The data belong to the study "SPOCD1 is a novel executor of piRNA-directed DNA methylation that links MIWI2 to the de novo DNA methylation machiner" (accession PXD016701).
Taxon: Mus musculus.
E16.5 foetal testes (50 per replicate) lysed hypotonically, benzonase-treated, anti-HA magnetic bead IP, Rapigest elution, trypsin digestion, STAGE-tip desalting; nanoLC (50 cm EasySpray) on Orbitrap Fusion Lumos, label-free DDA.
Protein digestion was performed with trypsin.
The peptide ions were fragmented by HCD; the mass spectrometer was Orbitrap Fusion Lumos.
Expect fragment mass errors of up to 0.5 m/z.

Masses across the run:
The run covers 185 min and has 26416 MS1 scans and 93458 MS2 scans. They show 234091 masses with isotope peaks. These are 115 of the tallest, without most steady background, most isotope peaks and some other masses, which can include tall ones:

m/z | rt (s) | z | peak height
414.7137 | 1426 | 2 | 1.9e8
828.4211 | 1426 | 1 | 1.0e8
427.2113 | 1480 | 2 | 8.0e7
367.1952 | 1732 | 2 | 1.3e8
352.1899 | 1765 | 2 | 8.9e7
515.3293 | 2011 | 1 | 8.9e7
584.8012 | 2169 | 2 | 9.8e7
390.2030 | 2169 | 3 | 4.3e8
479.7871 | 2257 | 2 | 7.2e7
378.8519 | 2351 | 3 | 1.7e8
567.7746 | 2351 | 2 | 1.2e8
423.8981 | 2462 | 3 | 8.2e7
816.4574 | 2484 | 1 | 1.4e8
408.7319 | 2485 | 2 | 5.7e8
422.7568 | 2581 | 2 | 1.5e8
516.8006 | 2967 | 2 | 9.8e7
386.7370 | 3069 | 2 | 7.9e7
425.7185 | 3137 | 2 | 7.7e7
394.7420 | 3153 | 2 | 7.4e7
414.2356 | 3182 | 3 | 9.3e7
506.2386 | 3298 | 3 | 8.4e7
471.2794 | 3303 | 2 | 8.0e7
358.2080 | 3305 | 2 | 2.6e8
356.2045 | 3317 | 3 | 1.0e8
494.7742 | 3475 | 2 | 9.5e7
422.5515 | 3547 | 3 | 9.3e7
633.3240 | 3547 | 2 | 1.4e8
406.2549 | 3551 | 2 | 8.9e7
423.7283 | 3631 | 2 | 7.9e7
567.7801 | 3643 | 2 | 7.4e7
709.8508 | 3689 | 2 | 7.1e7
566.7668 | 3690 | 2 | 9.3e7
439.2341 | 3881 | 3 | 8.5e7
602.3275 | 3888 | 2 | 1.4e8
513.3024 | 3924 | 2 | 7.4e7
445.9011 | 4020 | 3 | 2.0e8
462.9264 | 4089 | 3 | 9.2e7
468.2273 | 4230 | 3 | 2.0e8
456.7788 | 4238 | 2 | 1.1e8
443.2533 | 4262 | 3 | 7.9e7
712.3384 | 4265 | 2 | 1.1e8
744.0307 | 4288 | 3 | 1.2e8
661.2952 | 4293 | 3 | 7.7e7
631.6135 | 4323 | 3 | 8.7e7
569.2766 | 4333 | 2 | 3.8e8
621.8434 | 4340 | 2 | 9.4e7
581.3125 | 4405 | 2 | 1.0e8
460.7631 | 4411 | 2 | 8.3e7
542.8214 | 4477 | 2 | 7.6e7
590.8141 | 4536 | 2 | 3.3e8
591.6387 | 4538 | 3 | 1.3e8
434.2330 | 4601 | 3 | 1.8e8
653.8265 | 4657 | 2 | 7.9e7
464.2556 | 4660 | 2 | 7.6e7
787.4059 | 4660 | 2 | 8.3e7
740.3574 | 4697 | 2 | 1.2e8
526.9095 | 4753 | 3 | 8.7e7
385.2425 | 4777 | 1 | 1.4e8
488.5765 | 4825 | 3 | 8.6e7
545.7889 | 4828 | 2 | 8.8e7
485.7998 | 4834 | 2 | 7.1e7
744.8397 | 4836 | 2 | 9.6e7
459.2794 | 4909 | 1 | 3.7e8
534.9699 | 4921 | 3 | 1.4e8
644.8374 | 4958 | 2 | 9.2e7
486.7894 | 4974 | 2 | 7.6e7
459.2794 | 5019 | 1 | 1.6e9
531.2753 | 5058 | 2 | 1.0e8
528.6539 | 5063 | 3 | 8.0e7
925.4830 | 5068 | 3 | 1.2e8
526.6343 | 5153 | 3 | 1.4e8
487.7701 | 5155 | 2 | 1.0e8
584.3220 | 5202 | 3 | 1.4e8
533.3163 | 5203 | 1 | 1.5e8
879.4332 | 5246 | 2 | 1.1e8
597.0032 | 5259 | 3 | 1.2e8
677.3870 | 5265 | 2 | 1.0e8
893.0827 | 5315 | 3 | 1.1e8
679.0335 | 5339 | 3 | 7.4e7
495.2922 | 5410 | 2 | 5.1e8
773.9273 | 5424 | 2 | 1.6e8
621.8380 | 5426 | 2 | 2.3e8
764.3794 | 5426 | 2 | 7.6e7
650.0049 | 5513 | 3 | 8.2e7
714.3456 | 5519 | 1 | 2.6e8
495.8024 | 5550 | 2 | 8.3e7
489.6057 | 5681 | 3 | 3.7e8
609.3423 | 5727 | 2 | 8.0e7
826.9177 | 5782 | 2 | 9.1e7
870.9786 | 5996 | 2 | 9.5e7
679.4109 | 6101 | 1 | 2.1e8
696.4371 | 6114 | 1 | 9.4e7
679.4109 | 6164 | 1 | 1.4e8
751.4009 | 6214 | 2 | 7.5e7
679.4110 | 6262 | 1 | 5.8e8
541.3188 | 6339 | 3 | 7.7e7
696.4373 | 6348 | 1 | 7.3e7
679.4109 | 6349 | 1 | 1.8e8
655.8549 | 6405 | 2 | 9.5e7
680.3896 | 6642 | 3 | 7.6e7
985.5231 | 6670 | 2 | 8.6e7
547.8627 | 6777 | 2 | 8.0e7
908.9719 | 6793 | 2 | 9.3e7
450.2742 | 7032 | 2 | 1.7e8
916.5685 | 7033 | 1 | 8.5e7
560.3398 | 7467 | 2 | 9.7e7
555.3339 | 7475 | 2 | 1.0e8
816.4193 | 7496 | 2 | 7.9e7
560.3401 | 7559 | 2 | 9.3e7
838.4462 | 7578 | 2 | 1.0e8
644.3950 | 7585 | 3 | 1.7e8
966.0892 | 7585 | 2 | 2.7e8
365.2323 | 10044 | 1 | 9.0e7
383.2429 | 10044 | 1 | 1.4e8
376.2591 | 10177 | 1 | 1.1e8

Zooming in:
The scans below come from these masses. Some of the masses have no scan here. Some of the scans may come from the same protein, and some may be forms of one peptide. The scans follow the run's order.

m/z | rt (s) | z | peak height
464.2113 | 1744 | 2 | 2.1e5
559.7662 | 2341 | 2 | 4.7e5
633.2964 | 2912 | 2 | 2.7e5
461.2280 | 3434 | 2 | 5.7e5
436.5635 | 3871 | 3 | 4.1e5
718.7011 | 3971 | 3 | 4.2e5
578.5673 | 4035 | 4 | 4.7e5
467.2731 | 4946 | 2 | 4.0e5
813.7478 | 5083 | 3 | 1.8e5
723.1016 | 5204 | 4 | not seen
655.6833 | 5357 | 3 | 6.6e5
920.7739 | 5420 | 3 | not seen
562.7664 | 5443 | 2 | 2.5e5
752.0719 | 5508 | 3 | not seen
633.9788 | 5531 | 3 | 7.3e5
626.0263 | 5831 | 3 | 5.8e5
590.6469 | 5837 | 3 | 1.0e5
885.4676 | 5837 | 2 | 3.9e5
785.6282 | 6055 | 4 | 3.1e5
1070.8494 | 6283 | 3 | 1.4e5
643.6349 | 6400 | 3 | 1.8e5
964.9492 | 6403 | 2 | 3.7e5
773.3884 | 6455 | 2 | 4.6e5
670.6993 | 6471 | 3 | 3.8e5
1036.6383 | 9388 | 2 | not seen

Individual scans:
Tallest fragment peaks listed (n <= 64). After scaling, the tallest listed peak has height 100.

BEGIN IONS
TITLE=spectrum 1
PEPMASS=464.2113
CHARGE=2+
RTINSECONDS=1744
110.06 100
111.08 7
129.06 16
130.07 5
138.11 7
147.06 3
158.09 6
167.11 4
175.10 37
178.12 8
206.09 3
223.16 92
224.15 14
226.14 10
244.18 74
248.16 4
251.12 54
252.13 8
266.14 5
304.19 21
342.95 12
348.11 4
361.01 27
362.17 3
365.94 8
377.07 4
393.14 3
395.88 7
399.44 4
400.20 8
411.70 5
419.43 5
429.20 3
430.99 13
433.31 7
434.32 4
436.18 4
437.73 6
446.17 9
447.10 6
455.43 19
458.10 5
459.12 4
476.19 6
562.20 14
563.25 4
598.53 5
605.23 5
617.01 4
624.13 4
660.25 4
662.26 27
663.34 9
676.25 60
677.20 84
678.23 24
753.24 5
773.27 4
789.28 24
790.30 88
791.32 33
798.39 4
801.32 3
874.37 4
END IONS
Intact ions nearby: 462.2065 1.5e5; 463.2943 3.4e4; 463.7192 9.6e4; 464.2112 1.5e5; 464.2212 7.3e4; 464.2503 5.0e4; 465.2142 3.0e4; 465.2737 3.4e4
Best match: HLDEEER [near certain, 99%]
Assignments:
y1-NH3 158.09
y1 175.10
a2 223.16
b2 251.12
y2 304.19
b3-H2O 348.11
y3 433.31
prec-H2O^2 455.43
y4 562.20
y4 isotope 563.25
b5 624.13
y5-NH3 660.25
y5 677.20
y5 isotope 678.23
b6 753.24
y6-NH3 773.27
y6 790.30
y6 isotope 791.32

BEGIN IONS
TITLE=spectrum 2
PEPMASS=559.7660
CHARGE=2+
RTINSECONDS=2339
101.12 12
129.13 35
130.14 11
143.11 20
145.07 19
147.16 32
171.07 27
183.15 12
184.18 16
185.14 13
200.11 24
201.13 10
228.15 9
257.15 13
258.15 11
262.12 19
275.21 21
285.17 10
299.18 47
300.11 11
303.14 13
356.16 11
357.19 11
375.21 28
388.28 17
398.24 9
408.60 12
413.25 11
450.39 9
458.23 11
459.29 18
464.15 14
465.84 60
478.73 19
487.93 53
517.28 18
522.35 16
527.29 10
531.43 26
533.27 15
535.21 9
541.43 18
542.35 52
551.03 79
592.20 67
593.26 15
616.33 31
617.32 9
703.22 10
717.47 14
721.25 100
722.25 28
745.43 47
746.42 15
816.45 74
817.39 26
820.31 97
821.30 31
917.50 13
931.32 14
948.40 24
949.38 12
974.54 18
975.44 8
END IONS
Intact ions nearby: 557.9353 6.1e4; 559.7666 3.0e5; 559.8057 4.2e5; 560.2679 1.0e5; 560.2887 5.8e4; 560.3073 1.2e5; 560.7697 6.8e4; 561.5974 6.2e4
Best match: VAQVEGAC[+57.0215]ER [near certain, 99%]
Assignments:
a2 143.11
b2 171.07
b3 299.18
b4 398.24
y3 464.15
b5 527.29
y4 535.21
prec-H2O^2 551.03
y5 592.20
y5 isotope 593.26
y6-H2O 703.22
y6 721.25
y6 isotope 722.25
y7 820.31
y7 isotope 821.30
y8-NH3 931.32
y8 948.40
y8 isotope 949.38

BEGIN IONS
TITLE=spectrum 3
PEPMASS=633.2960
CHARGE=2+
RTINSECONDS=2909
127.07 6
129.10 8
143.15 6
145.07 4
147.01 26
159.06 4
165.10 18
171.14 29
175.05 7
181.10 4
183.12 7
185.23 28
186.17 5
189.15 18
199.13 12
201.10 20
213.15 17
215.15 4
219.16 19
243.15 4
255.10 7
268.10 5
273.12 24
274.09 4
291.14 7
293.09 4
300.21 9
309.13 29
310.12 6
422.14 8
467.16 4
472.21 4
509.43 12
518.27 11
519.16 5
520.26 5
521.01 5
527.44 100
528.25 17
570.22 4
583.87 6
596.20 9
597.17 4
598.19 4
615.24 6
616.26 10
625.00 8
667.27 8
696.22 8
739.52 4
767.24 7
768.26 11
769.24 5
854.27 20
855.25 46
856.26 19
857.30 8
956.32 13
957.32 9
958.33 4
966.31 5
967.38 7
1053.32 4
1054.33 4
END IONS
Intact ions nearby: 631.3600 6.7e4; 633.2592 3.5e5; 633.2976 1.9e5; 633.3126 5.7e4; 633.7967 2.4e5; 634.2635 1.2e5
Best match: VLPTSTAC[+57.0215]C[+57.0215]EK [near certain, 99%]
Assignments:
y1-H2O 129.10
y1 147.01
a2 185.23
b2 213.15
b3 310.12
y9-H2O^2 518.27
y9^2 527.44
y10^2 583.87
y4 596.20
y4 isotope 597.17
y5 667.27
y6 768.26
y6 isotope 769.24
y7 855.25
y7 isotope 856.26
y8 956.32
y8 isotope 957.32
y9 1053.32

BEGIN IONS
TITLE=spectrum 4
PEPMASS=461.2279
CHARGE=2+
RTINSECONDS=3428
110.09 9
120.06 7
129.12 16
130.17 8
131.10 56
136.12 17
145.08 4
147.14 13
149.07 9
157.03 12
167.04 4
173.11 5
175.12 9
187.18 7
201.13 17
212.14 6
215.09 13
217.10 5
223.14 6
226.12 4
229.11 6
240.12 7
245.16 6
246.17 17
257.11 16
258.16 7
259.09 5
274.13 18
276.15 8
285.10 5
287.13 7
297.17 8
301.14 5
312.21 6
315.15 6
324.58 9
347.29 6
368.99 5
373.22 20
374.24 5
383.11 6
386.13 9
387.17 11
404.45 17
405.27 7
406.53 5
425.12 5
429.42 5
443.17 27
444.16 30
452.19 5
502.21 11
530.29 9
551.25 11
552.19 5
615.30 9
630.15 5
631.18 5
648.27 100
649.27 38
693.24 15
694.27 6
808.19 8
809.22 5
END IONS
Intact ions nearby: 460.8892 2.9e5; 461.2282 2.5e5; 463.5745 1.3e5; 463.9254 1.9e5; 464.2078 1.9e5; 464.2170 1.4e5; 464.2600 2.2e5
Best match: LC[+57.0215]PFQEK [near certain, 99%]
Assignments:
imm(F) 120.06
y1-H2O 129.12
y1 147.14
a2 246.17
b2-NH3 257.11
b2 274.13
y2 276.15
y3-H2O 386.13
y3-NH3 387.17
prec-H2O^2 452.19
y4 551.25
y4 isotope 552.19
y5 648.27
y5 isotope 649.27

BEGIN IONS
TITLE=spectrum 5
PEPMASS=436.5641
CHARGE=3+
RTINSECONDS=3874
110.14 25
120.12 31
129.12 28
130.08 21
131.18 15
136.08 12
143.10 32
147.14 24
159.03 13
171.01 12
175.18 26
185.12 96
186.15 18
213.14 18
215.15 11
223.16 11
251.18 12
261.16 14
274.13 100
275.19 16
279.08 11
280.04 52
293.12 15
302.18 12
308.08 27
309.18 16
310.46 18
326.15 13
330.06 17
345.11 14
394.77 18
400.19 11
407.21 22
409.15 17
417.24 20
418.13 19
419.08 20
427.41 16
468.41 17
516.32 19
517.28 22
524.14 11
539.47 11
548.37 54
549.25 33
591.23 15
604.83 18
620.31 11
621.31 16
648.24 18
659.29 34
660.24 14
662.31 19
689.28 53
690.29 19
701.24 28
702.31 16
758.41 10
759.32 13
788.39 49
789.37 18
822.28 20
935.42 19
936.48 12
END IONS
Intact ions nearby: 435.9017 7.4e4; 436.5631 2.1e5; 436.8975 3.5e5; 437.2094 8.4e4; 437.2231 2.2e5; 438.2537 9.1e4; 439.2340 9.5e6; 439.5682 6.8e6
Best match: VIC[+57.0215]FVGDKDVR [near certain, 99%]
Assignments:
imm(F) 120.12
y1 175.18
a2 185.12
b2 213.14
y2 274.13
y6^2 or a3 345.11
y7^2 394.77
y8^2 468.41
y4 517.28
y9^2 548.37
y10^2 604.83
y6 689.28
y6 isotope 690.29
y7 788.39
y7 isotope 789.37
y8 935.42
y8 isotope 936.48

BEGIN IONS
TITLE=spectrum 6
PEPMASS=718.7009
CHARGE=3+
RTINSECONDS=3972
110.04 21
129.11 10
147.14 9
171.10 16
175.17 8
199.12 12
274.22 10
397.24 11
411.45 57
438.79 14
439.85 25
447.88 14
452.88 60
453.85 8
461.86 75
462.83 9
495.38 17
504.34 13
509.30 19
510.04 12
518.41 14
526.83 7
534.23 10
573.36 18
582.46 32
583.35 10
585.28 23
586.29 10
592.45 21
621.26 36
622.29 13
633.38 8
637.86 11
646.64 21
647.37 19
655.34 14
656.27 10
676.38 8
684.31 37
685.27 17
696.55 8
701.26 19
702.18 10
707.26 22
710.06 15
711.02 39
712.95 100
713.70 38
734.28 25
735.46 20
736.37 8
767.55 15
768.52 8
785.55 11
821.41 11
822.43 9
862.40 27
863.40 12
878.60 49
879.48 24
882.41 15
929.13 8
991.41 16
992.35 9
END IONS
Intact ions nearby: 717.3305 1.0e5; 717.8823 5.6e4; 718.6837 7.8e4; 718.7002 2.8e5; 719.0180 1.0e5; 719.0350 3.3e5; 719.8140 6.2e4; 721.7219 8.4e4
Best match: RVEAEVHTIQEQISSQGSR [near certain, 99%]
Assignments:
imm(H) 110.04
a1 129.11
y1 175.17
b7^2 411.45
b8^2 461.86
b9-H2O^2 509.30
b9^2 518.41
y5 534.23
b10-H2O^2 573.36
b10^2 582.46
b5 585.28
b5 isotope 586.29
y6 621.26
y6 isotope 622.29
b11-H2O^2 637.86
b6 684.31
b6 isotope 685.27
b12^2 711.02
prec-H2O^3 712.95
y7 734.28
b13^2 767.55
y14^2 785.55
b7 821.41
y8 862.40
y8 isotope 863.40
y9 991.41
y9 isotope 992.35

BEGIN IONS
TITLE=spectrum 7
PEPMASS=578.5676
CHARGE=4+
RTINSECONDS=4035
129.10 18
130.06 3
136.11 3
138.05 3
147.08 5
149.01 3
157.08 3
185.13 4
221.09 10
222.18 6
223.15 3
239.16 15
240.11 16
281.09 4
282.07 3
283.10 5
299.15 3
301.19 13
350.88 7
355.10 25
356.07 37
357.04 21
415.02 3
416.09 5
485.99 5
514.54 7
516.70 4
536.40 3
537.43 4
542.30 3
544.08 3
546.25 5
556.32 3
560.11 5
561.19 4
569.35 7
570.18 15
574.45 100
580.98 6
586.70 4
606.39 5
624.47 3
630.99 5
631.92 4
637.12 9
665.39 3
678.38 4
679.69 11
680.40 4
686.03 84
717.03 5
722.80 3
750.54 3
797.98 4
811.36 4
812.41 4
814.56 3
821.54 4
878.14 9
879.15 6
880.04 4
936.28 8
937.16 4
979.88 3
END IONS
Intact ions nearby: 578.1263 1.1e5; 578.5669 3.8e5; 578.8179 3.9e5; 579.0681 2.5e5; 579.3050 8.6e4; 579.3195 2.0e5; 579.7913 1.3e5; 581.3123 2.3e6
Best match: QKPSLEEQVIKESDASKIPGK [near certain, 99%]
Assignments:
b2^2 or y1-H2O 129.10
y1 147.08
b4^2 221.09
b2-H2O 239.16
b2-NH3 240.11
y3 301.19
y5 542.30
prec-H2O^4 574.45
y12^2 637.12
y19^3 686.03
y14^2 750.54

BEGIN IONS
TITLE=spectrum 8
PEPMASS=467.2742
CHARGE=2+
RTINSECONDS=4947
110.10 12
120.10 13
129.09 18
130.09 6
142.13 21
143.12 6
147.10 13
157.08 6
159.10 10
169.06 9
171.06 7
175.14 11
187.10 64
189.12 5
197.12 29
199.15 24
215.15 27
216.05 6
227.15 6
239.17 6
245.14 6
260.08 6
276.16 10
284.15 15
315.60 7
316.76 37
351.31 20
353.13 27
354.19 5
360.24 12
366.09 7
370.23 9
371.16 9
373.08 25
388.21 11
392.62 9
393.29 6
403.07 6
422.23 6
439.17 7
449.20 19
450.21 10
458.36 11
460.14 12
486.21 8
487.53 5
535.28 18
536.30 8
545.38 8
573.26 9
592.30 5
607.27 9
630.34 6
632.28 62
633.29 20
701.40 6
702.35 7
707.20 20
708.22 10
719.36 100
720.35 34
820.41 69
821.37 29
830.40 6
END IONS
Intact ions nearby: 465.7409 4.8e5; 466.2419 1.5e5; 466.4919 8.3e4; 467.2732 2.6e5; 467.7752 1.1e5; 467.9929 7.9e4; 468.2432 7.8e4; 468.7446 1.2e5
Best match: ITSPFQLK [near certain, 99%]
Assignments:
imm(F) 120.10
y1-H2O 129.09
y1 147.10
a2 187.10
b2-H2O 197.12
b2 215.15
y2 260.08
b3-H2O 284.15
y5^2 316.76
y6^2 360.24
y3-H2O 370.23
y3-NH3 or a4 371.16
y3 388.21
prec-H2O^2 458.36
y4 535.28
y4 isotope 536.30
y5 632.28
y5 isotope 633.29
y6-H2O 701.40
y6-NH3 702.35
y6 719.36
y6 isotope 720.35
y7 820.41
y7 isotope 821.37

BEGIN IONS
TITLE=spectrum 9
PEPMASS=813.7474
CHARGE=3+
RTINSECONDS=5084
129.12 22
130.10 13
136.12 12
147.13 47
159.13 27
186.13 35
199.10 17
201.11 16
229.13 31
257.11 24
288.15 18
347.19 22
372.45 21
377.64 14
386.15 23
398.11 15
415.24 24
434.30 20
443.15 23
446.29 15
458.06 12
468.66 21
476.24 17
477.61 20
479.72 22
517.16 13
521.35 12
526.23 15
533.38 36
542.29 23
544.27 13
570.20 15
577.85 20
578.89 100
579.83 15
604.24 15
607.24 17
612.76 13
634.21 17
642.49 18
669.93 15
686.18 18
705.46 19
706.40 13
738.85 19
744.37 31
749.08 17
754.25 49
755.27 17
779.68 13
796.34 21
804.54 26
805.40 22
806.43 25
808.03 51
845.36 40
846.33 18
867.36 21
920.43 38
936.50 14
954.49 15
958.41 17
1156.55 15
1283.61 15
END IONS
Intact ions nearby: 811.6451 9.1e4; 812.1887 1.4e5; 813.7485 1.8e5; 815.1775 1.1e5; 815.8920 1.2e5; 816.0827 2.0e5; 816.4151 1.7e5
Best match: GRPVSAADLSEAEPTLTHMSITR [near certain, 99%]
Assignments:
a2 186.13
b8^2 377.64
b9^2 434.30
y4 476.24
b10^2 477.61
y8^2 479.72
b11-H2O^2 533.38
b11^2 542.29
b12^2 577.85
y10^2 578.89
y5 607.24
b13^2 642.49
y6 744.37
b8 754.25
b8 isotope 755.27
prec-H2O^3 808.03
y7 845.36
y7 isotope 846.33
b9 867.36
y17^2 or b10-H2O 936.50
b10 954.49
y8 958.41
y10 1156.55
b13 1283.61

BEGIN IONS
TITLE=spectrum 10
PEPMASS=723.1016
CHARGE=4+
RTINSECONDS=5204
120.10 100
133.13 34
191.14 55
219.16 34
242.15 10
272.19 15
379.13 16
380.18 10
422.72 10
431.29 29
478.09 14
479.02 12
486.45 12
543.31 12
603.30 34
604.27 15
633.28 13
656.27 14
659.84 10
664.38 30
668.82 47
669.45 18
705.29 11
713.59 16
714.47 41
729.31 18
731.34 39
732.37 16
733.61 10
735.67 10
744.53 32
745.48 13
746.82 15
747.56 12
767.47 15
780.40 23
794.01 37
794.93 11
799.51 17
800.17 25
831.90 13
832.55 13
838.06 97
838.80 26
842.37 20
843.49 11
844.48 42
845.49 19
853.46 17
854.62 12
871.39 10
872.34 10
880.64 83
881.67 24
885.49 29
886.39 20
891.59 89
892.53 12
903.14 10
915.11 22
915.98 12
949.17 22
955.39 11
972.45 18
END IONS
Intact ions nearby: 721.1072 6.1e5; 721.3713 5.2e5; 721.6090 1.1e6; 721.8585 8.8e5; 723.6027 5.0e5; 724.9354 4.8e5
Best match: FAC[+57.0215]N[+0.9840]GTVIEHPEYGEVIQLQGDQRK [likely, 80%]; or another sequence or form [long shot, 20%]
Assignments:
imm(F) 120.10
a2 191.14
b2 219.16
b3 379.13
y7^2 422.72
y3 431.29
y9^2 543.31
y5 603.30
y5 isotope 604.27
y6 731.34
y6 isotope 732.37
y13^2 767.47
y14^2 831.90
y22^3 838.06
y7 844.48
y7 isotope 845.49
b15^2 853.46
y15^2 880.64
b16^2 903.14
y24^3 or b24^3 915.11
y16^2 949.17
y8 972.45

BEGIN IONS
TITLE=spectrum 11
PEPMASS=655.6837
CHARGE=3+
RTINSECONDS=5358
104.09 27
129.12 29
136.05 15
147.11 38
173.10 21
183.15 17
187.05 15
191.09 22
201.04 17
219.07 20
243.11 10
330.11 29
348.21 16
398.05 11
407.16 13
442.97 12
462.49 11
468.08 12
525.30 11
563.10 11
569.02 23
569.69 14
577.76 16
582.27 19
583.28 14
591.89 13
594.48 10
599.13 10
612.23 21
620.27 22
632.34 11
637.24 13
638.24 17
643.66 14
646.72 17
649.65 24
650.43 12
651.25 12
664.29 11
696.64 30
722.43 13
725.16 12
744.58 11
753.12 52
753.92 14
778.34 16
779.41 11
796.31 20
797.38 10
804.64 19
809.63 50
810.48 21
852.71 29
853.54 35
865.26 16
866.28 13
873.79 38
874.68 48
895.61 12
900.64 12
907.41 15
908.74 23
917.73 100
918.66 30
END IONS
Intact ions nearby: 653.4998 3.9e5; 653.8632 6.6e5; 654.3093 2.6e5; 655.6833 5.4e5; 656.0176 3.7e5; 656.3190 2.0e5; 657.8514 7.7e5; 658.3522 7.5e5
Best match: MSELLKEVQEENKFLK [near certain, 99%]
Assignments:
imm(M) 104.09
y1-H2O 129.12
y1 147.11
a2 191.09
b2-H2O 201.04
b2 219.07
b3-H2O 330.11
b3 348.21
y3 407.16
b10^2 594.48
y10^2 or y5-NH3 632.34
y11^2 696.64
y12^2 753.12
y6 778.34
y13^2 809.63
b14^2 853.54
y14^2 873.79
y7 907.41
y15^2 917.73

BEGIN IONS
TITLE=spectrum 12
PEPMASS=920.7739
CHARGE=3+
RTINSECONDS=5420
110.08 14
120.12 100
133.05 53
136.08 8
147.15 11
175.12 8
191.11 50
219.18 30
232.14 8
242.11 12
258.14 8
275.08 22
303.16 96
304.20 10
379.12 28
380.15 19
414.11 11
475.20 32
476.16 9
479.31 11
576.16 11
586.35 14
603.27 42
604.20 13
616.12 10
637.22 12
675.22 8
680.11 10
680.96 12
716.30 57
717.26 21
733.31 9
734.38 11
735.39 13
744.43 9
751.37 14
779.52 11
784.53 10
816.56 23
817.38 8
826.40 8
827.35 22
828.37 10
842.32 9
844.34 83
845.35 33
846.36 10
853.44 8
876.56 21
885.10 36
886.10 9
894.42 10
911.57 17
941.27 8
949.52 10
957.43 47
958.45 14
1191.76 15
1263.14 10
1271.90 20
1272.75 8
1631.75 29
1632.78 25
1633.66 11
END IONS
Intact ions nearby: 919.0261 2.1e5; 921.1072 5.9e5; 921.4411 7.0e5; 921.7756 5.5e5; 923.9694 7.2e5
Best match: FAC[+57.0215]NGTVIEHPEYGEVIQLQGDQR [near certain, 99%]
Assignments:
imm(H) 110.08
imm(F) 120.12
imm(Y) 136.08
y1 175.12
a2 191.11
b2 219.18
y2 303.16
b3 379.12
y4 475.20
y8^2 479.31
y5 603.27
y5 isotope 604.20
y6 716.30
y6 isotope 717.26
b7-NH3 733.31
b14-H2O^2 779.52
y14^2 816.56
y7-H2O 826.40
y7-NH3 827.35
y7-NH3 isotope 828.37
y7 844.34
y7 isotope 845.35
y15^2 885.10
y16^2 949.52
y8 957.43
y8 isotope 958.45
y21^2 1191.76
y22^2 1271.90
y14 1631.75
y14 isotope 1632.78

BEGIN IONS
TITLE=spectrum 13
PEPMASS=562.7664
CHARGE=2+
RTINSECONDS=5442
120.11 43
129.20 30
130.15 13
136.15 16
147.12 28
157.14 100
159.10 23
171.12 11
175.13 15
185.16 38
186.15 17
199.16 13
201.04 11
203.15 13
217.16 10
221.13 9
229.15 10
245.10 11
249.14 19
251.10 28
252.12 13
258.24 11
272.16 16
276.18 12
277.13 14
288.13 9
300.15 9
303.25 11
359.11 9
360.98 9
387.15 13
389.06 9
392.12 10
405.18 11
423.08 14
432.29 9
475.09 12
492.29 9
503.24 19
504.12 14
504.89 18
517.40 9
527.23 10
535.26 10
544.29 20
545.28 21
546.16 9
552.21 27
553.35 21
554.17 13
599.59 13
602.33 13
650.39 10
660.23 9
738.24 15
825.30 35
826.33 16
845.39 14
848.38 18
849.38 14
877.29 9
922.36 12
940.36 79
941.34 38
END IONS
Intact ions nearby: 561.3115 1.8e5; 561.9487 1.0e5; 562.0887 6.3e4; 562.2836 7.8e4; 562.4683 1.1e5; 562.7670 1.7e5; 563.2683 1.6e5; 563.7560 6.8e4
Best match: ALDSWFEEK [near certain, 99%]
Assignments:
imm(F) 120.11
y1 147.12
a2 157.14
imm(W) 159.10
b2 185.16
a3 272.16
y2 276.18
b3 300.15
b4 387.15
y3 405.18
y8^2 527.23
y4 552.21
y5 738.24
y6 825.30
y6 isotope 826.33
y7-H2O 922.36
y7 940.36
y7 isotope 941.34

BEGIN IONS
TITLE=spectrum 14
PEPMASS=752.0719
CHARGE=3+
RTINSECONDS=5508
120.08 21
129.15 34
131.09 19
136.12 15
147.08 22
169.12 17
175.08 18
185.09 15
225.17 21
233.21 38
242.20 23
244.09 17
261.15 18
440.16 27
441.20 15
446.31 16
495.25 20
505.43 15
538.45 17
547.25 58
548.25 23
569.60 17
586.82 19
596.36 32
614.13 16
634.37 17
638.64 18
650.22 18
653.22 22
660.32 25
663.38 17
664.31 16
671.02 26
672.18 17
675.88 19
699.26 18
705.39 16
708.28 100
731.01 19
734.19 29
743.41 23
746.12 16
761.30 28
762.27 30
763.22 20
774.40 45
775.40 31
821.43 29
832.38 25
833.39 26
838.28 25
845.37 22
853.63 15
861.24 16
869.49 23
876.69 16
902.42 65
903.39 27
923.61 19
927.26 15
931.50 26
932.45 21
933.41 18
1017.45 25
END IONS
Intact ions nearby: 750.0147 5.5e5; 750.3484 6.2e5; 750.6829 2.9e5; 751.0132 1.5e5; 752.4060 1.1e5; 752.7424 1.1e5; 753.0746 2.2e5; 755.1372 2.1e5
Best match: LQDEKPTVGLGVDGANITASLR [near certain, 99%]
Assignments:
y1 175.08
b2 242.20
y4 446.31
y5 547.25
y5 isotope 548.25
y6 660.32
b14^2 705.39
prec-H2O^3 746.12
y7 774.40
y17^2 821.43
y8 845.37
y9 902.42
y9 isotope 903.39
y10 1017.45

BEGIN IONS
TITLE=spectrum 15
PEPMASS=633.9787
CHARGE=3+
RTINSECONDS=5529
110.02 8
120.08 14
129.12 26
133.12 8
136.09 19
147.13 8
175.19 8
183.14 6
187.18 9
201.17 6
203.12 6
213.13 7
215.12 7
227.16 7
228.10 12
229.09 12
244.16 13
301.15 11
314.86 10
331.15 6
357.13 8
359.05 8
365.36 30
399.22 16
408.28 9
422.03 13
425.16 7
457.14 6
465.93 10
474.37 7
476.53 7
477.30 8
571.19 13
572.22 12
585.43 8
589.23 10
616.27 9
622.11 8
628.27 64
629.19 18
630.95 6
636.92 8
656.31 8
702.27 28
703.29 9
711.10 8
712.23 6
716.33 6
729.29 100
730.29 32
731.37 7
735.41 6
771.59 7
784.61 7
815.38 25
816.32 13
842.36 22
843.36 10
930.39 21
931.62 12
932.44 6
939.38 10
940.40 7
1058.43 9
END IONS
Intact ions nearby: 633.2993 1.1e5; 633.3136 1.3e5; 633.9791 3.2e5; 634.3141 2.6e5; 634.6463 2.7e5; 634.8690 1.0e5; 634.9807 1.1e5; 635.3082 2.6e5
Best match: KMVDDLLDQITGGDHSR [near certain, 99%]
Assignments:
imm(H) 110.02
y1 175.19
y2-H2O 244.16
y6^2 314.86
a3 331.15
b3 359.05
y7^2 365.36
y3 399.22
b7^2 408.28
y8^2 422.03
b8^2 465.93
y5 571.19
b5 589.23
y6 628.27
y6 isotope 629.19
b11^2 636.92
b6 702.27
b6 isotope 703.29
y7 729.29
y7 isotope 730.29
y14^2 771.59
b7 815.38
b7 isotope 816.32
y8 842.36
y8 isotope 843.36
b8 930.39
b9 1058.43

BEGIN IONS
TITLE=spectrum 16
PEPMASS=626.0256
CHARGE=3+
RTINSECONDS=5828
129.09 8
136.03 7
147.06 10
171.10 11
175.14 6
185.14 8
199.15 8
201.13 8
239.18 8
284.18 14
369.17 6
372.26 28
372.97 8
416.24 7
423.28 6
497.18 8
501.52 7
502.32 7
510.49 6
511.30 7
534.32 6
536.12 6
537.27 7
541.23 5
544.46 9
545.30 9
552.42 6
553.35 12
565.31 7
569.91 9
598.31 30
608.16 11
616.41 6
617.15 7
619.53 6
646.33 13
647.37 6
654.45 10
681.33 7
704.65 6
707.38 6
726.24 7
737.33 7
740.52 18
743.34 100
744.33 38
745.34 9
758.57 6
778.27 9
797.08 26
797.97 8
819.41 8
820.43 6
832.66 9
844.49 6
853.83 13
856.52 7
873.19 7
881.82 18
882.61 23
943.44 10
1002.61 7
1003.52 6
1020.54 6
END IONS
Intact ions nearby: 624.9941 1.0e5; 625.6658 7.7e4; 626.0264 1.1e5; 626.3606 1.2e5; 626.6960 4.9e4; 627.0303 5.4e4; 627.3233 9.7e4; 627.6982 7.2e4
Best match: LGLLATHLNSLPTEQLR [near certain, 99%]
Assignments:
b2 171.10
y1 175.14
b4^2 199.15
b3 284.18
y6^2 372.26
y3 416.24
y4 545.30
y5 646.33
y5 isotope 647.37
y11^2 654.45
y13^2 740.52
y6 743.34
y6 isotope 744.33
y14^2 797.08
b8 819.41
y15^2 853.83
y7 856.52
y16^2 881.82
y8 943.44
b10 1020.54

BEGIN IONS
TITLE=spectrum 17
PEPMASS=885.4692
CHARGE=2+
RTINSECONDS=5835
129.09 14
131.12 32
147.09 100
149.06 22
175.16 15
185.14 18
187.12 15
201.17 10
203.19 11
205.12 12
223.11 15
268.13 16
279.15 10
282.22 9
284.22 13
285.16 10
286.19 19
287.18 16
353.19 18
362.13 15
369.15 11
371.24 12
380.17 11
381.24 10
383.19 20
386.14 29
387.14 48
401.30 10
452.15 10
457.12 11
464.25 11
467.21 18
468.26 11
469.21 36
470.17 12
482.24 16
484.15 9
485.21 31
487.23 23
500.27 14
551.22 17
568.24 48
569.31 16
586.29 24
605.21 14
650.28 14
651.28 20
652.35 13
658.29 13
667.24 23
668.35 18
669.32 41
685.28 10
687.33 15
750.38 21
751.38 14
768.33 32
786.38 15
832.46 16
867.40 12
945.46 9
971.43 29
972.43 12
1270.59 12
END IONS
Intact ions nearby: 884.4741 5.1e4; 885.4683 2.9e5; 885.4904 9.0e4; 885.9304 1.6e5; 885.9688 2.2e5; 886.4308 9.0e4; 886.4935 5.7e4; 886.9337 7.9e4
Best match: LATLTGELSPESAIPDR [near certain, 99%]
Assignments:
y1 175.16
b2 185.14
b3-H2O 268.13
b3 286.19
y3-H2O 369.15
a4 371.24
y3 387.14
b5-H2O or y4-H2O 482.24
y4 or b5 500.27
y6 658.29
y8-NH3 867.40
y9 971.43
y9 isotope 972.43
y12 or b13 1270.59

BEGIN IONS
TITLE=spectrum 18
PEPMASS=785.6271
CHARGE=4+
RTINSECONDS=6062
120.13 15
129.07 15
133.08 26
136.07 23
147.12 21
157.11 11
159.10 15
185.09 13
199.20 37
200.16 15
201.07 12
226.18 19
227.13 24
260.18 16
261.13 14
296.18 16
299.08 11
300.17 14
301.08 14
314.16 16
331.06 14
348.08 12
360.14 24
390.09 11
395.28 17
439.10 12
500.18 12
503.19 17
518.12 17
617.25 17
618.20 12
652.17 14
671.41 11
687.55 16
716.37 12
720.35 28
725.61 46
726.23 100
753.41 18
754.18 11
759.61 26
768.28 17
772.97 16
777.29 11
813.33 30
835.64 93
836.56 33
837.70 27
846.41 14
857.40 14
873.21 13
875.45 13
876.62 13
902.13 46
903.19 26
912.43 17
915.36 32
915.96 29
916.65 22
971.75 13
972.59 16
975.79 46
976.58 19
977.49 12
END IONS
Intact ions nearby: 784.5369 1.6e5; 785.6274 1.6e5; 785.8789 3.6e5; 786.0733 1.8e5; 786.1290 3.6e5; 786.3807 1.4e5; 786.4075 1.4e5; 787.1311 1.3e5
Best match: GTC[+57.0215]AQVC[+57.0215]STPQFEELESVLKEKDNEIK [near certain, 99%]
Assignments:
imm(F) 120.13
y1-H2O 129.07
y1 147.12
b2 159.10
y2 260.18
b4 390.09
b5-H2O 500.18
y4 503.19
b5 518.12
b6 617.25
y13^2 772.97
b7 777.29
y7-H2O 857.40
y7 875.45
y15^2 902.13
y16^2 975.79

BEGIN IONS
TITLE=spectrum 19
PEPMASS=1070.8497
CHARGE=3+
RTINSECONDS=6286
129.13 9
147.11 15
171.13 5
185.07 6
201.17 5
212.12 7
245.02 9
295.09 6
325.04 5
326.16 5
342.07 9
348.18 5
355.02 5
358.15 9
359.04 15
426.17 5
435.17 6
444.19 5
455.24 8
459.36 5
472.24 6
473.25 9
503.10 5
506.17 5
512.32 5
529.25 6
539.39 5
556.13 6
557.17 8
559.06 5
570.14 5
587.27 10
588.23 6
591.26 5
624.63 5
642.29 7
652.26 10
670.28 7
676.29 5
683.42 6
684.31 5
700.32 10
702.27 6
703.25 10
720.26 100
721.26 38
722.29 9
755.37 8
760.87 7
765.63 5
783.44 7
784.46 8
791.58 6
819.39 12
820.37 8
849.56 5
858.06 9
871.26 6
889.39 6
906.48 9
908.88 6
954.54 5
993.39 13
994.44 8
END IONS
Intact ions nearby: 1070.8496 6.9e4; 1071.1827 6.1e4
Best match: NPM[+15.9949]LDLTSLEDKPLDEGYGISSVPSTSNSK [very likely, 90%]
Assignments:
y1-H2O 129.13
y1 147.11
b2 212.12
b3-NH3 342.07
y3 348.18
b3 359.04
y4 435.17
b4-NH3 455.24
b4 472.24
b5 587.27
b6 700.32
y7-NH3 703.25
y7 720.26
y7 isotope 721.26
y8 819.39
y8 isotope 820.37
y9-NH3 889.39
y9 906.48
y10 993.39
y10 isotope 994.44

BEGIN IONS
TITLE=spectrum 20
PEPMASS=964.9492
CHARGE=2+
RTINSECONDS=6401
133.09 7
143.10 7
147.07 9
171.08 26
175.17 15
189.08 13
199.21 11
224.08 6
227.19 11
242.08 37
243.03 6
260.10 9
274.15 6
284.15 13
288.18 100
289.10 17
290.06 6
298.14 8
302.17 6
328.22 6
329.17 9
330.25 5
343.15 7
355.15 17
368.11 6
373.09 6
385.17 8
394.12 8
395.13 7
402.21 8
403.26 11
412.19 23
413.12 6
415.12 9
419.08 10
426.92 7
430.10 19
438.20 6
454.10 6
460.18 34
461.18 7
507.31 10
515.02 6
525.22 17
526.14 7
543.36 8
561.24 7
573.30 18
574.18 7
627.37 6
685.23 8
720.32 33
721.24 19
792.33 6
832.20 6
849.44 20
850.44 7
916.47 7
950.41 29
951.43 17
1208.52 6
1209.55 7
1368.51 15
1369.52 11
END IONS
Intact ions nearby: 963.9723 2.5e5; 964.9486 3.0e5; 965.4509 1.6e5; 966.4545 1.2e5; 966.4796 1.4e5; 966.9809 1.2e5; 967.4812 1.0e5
Best match: STASTLC[+57.0215]EETEFLGDIR [near certain, 99%]
Assignments:
b2-H2O 171.08
y1 175.17
b2 189.08
b3-H2O 242.08
b3 260.10
y2 288.18
b4-H2O 329.17
y3-H2O 385.17
y3 403.26
b5-H2O 430.10
y4 460.18
y4 isotope 461.18
b6-H2O 543.36
b6 561.24
y5 573.30
y5 isotope 574.18
y6 720.32
b7 721.24
y7 849.44
y8 950.41
y8 isotope 951.43
y10 1208.52
b11 1209.55
y11 1368.51
y11 isotope 1369.52

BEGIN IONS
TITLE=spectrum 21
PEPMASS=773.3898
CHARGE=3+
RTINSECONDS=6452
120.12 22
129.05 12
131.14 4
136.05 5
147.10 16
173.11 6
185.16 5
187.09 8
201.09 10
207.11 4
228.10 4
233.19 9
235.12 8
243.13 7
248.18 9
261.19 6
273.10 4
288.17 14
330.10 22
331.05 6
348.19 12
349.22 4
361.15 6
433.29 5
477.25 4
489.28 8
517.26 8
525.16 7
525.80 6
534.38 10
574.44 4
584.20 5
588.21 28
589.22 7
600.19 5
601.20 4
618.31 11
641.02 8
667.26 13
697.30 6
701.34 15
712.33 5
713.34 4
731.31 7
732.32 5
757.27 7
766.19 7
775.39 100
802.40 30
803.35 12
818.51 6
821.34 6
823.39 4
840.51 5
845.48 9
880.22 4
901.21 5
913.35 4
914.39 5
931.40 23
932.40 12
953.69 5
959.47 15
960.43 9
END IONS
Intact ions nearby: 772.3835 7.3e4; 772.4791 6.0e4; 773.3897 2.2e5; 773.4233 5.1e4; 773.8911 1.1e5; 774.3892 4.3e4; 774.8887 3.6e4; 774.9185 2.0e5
Best match: no reliable match

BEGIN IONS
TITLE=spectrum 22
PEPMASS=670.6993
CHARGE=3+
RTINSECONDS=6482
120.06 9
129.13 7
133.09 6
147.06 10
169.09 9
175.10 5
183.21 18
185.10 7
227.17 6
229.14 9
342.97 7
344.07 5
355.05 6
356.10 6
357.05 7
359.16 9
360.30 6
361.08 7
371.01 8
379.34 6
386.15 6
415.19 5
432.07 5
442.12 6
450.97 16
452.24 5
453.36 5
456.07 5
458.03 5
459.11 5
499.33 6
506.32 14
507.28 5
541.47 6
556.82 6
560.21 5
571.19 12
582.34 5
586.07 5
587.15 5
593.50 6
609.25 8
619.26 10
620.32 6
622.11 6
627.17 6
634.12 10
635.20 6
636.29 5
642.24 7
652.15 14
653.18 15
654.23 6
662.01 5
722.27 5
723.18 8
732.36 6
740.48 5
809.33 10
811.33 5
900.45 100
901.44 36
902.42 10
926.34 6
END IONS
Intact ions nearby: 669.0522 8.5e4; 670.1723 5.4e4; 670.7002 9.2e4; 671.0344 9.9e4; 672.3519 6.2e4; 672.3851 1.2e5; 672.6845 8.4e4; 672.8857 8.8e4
Best match: KQEPSLGC[+57.0215]PIPAILFSPR [near certain, 99%]
Assignments:
imm(F) 120.06
y1 175.10
a2 229.14
y3 359.16
b7^2 371.01
b3 386.15
b8^2 or y8^2 450.97
y4 506.32
y5 619.26
y6 732.36
b7 740.48
y8 or b8 900.45

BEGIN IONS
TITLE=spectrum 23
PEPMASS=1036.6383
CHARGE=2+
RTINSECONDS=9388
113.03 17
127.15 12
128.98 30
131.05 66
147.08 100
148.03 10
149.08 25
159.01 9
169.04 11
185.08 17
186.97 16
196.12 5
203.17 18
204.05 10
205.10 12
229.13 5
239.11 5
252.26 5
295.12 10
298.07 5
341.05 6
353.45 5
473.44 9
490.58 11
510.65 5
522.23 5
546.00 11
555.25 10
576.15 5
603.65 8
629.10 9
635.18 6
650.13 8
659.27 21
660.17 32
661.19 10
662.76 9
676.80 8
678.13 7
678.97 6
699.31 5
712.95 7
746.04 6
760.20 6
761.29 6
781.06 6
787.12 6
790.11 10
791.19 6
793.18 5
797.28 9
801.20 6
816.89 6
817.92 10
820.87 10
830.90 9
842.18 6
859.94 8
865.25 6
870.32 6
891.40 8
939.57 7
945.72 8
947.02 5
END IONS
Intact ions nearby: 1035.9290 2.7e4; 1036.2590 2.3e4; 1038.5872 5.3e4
Best match: no peptide assigned

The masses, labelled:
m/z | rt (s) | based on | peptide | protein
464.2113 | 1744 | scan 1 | HLDEEER | Brd9
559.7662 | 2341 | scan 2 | VAQVEGAC[+57.0215]ER | Emilin3
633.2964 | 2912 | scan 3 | VLPTSTAC[+57.0215]C[+57.0215]EK | Prdm11
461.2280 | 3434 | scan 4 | LC[+57.0215]PFQEK | Gtf2h1
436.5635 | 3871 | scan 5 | VIC[+57.0215]FVGDKDVR | Smarca1
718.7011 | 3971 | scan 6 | RVEAEVHTIQEQISSQGSR | Emilin3
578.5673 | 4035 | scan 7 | QKPSLEEQVIKESDASKIPGK | Ktn1
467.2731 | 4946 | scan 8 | ITSPFQLK | Smarca1
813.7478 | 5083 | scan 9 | GRPVSAADLSEAEPTLTHMSITR | Sirt7
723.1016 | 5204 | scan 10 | FAC[+57.0215]N[+0.9840]GTVIEHPEYGEVIQLQGDQRK (uncertain) | Eif1b (or a close relative), if the peptide is right
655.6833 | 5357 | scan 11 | MSELLKEVQEENKFLK | Ktn1
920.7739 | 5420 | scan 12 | FAC[+57.0215]NGTVIEHPEYGEVIQLQGDQR | Eif1b (or a close relative)
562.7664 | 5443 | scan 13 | ALDSWFEEK | Prdm11
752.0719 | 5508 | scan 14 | LQDEKPTVGLGVDGANITASLR | Prdm11
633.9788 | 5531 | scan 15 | KMVDDLLDQITGGDHSR | Brd9
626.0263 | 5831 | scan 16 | LGLLATHLNSLPTEQLR | Emilin3
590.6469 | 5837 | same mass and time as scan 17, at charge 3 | LATLTGELSPESAIPDR | Emilin3
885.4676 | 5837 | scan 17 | LATLTGELSPESAIPDR | Emilin3
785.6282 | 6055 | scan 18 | GTC[+57.0215]AQVC[+57.0215]STPQFEELESVLKEKDNEIK | Ktn1
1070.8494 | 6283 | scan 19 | NPM[+15.9949]LDLTSLEDKPLDEGYGISSVPSTSNSK | Gtf2h1
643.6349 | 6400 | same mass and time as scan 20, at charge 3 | STASTLC[+57.0215]EETEFLGDIR | Prdm11
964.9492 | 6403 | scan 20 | STASTLC[+57.0215]EETEFLGDIR | Prdm11
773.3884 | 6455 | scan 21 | unknown | -
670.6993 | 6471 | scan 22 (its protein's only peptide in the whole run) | KQEPSLGC[+57.0215]PIPAILFSPR | Ccl21a (rests on one peptide)
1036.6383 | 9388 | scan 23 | unknown | -

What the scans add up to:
- Scans 1 and 15: 2 peptides of Bromodomain-containing protein 9 (Brd9, Q3UQU0). These scans cover residues 79-85 and 437-453 of its 596 residues.
- Scans 2, 6, 16 and 17: 4 peptides of EMILIN-3 (Emilin3, P59900). These scans cover residues 474-490, 618-636 and 686-712 of its 758 residues.
- Scans 3, 13, 14 and 20: 4 peptides of PR domain-containing protein 11 (Prdm11, A0A5F8MPE3). These scans cover residues 715-736, 802-818, 1075-1085 and 1127-1135 of its 1172 residues.
- Scans 4 and 19: 2 peptides of General transcription factor IIH subunit 1 (Gtf2h1, E9QKD9). These scans cover residues 269-298 and 510-516 of its 553 residues.
- Scans 5 and 8: 2 peptides of SWI/SNF-related matrix-associated actin-dependent regulator of chromatin subfamily A member 1 (Smarca1, Q6PGB8). These scans cover residues 59-66 and 264-274 of its 1046 residues.
- Scans 7, 11 and 18: 3 peptides of Kinectin (Ktn1, Q61595). These scans cover residues 121-141, 897-923 and 939-954 of its 1327 residues.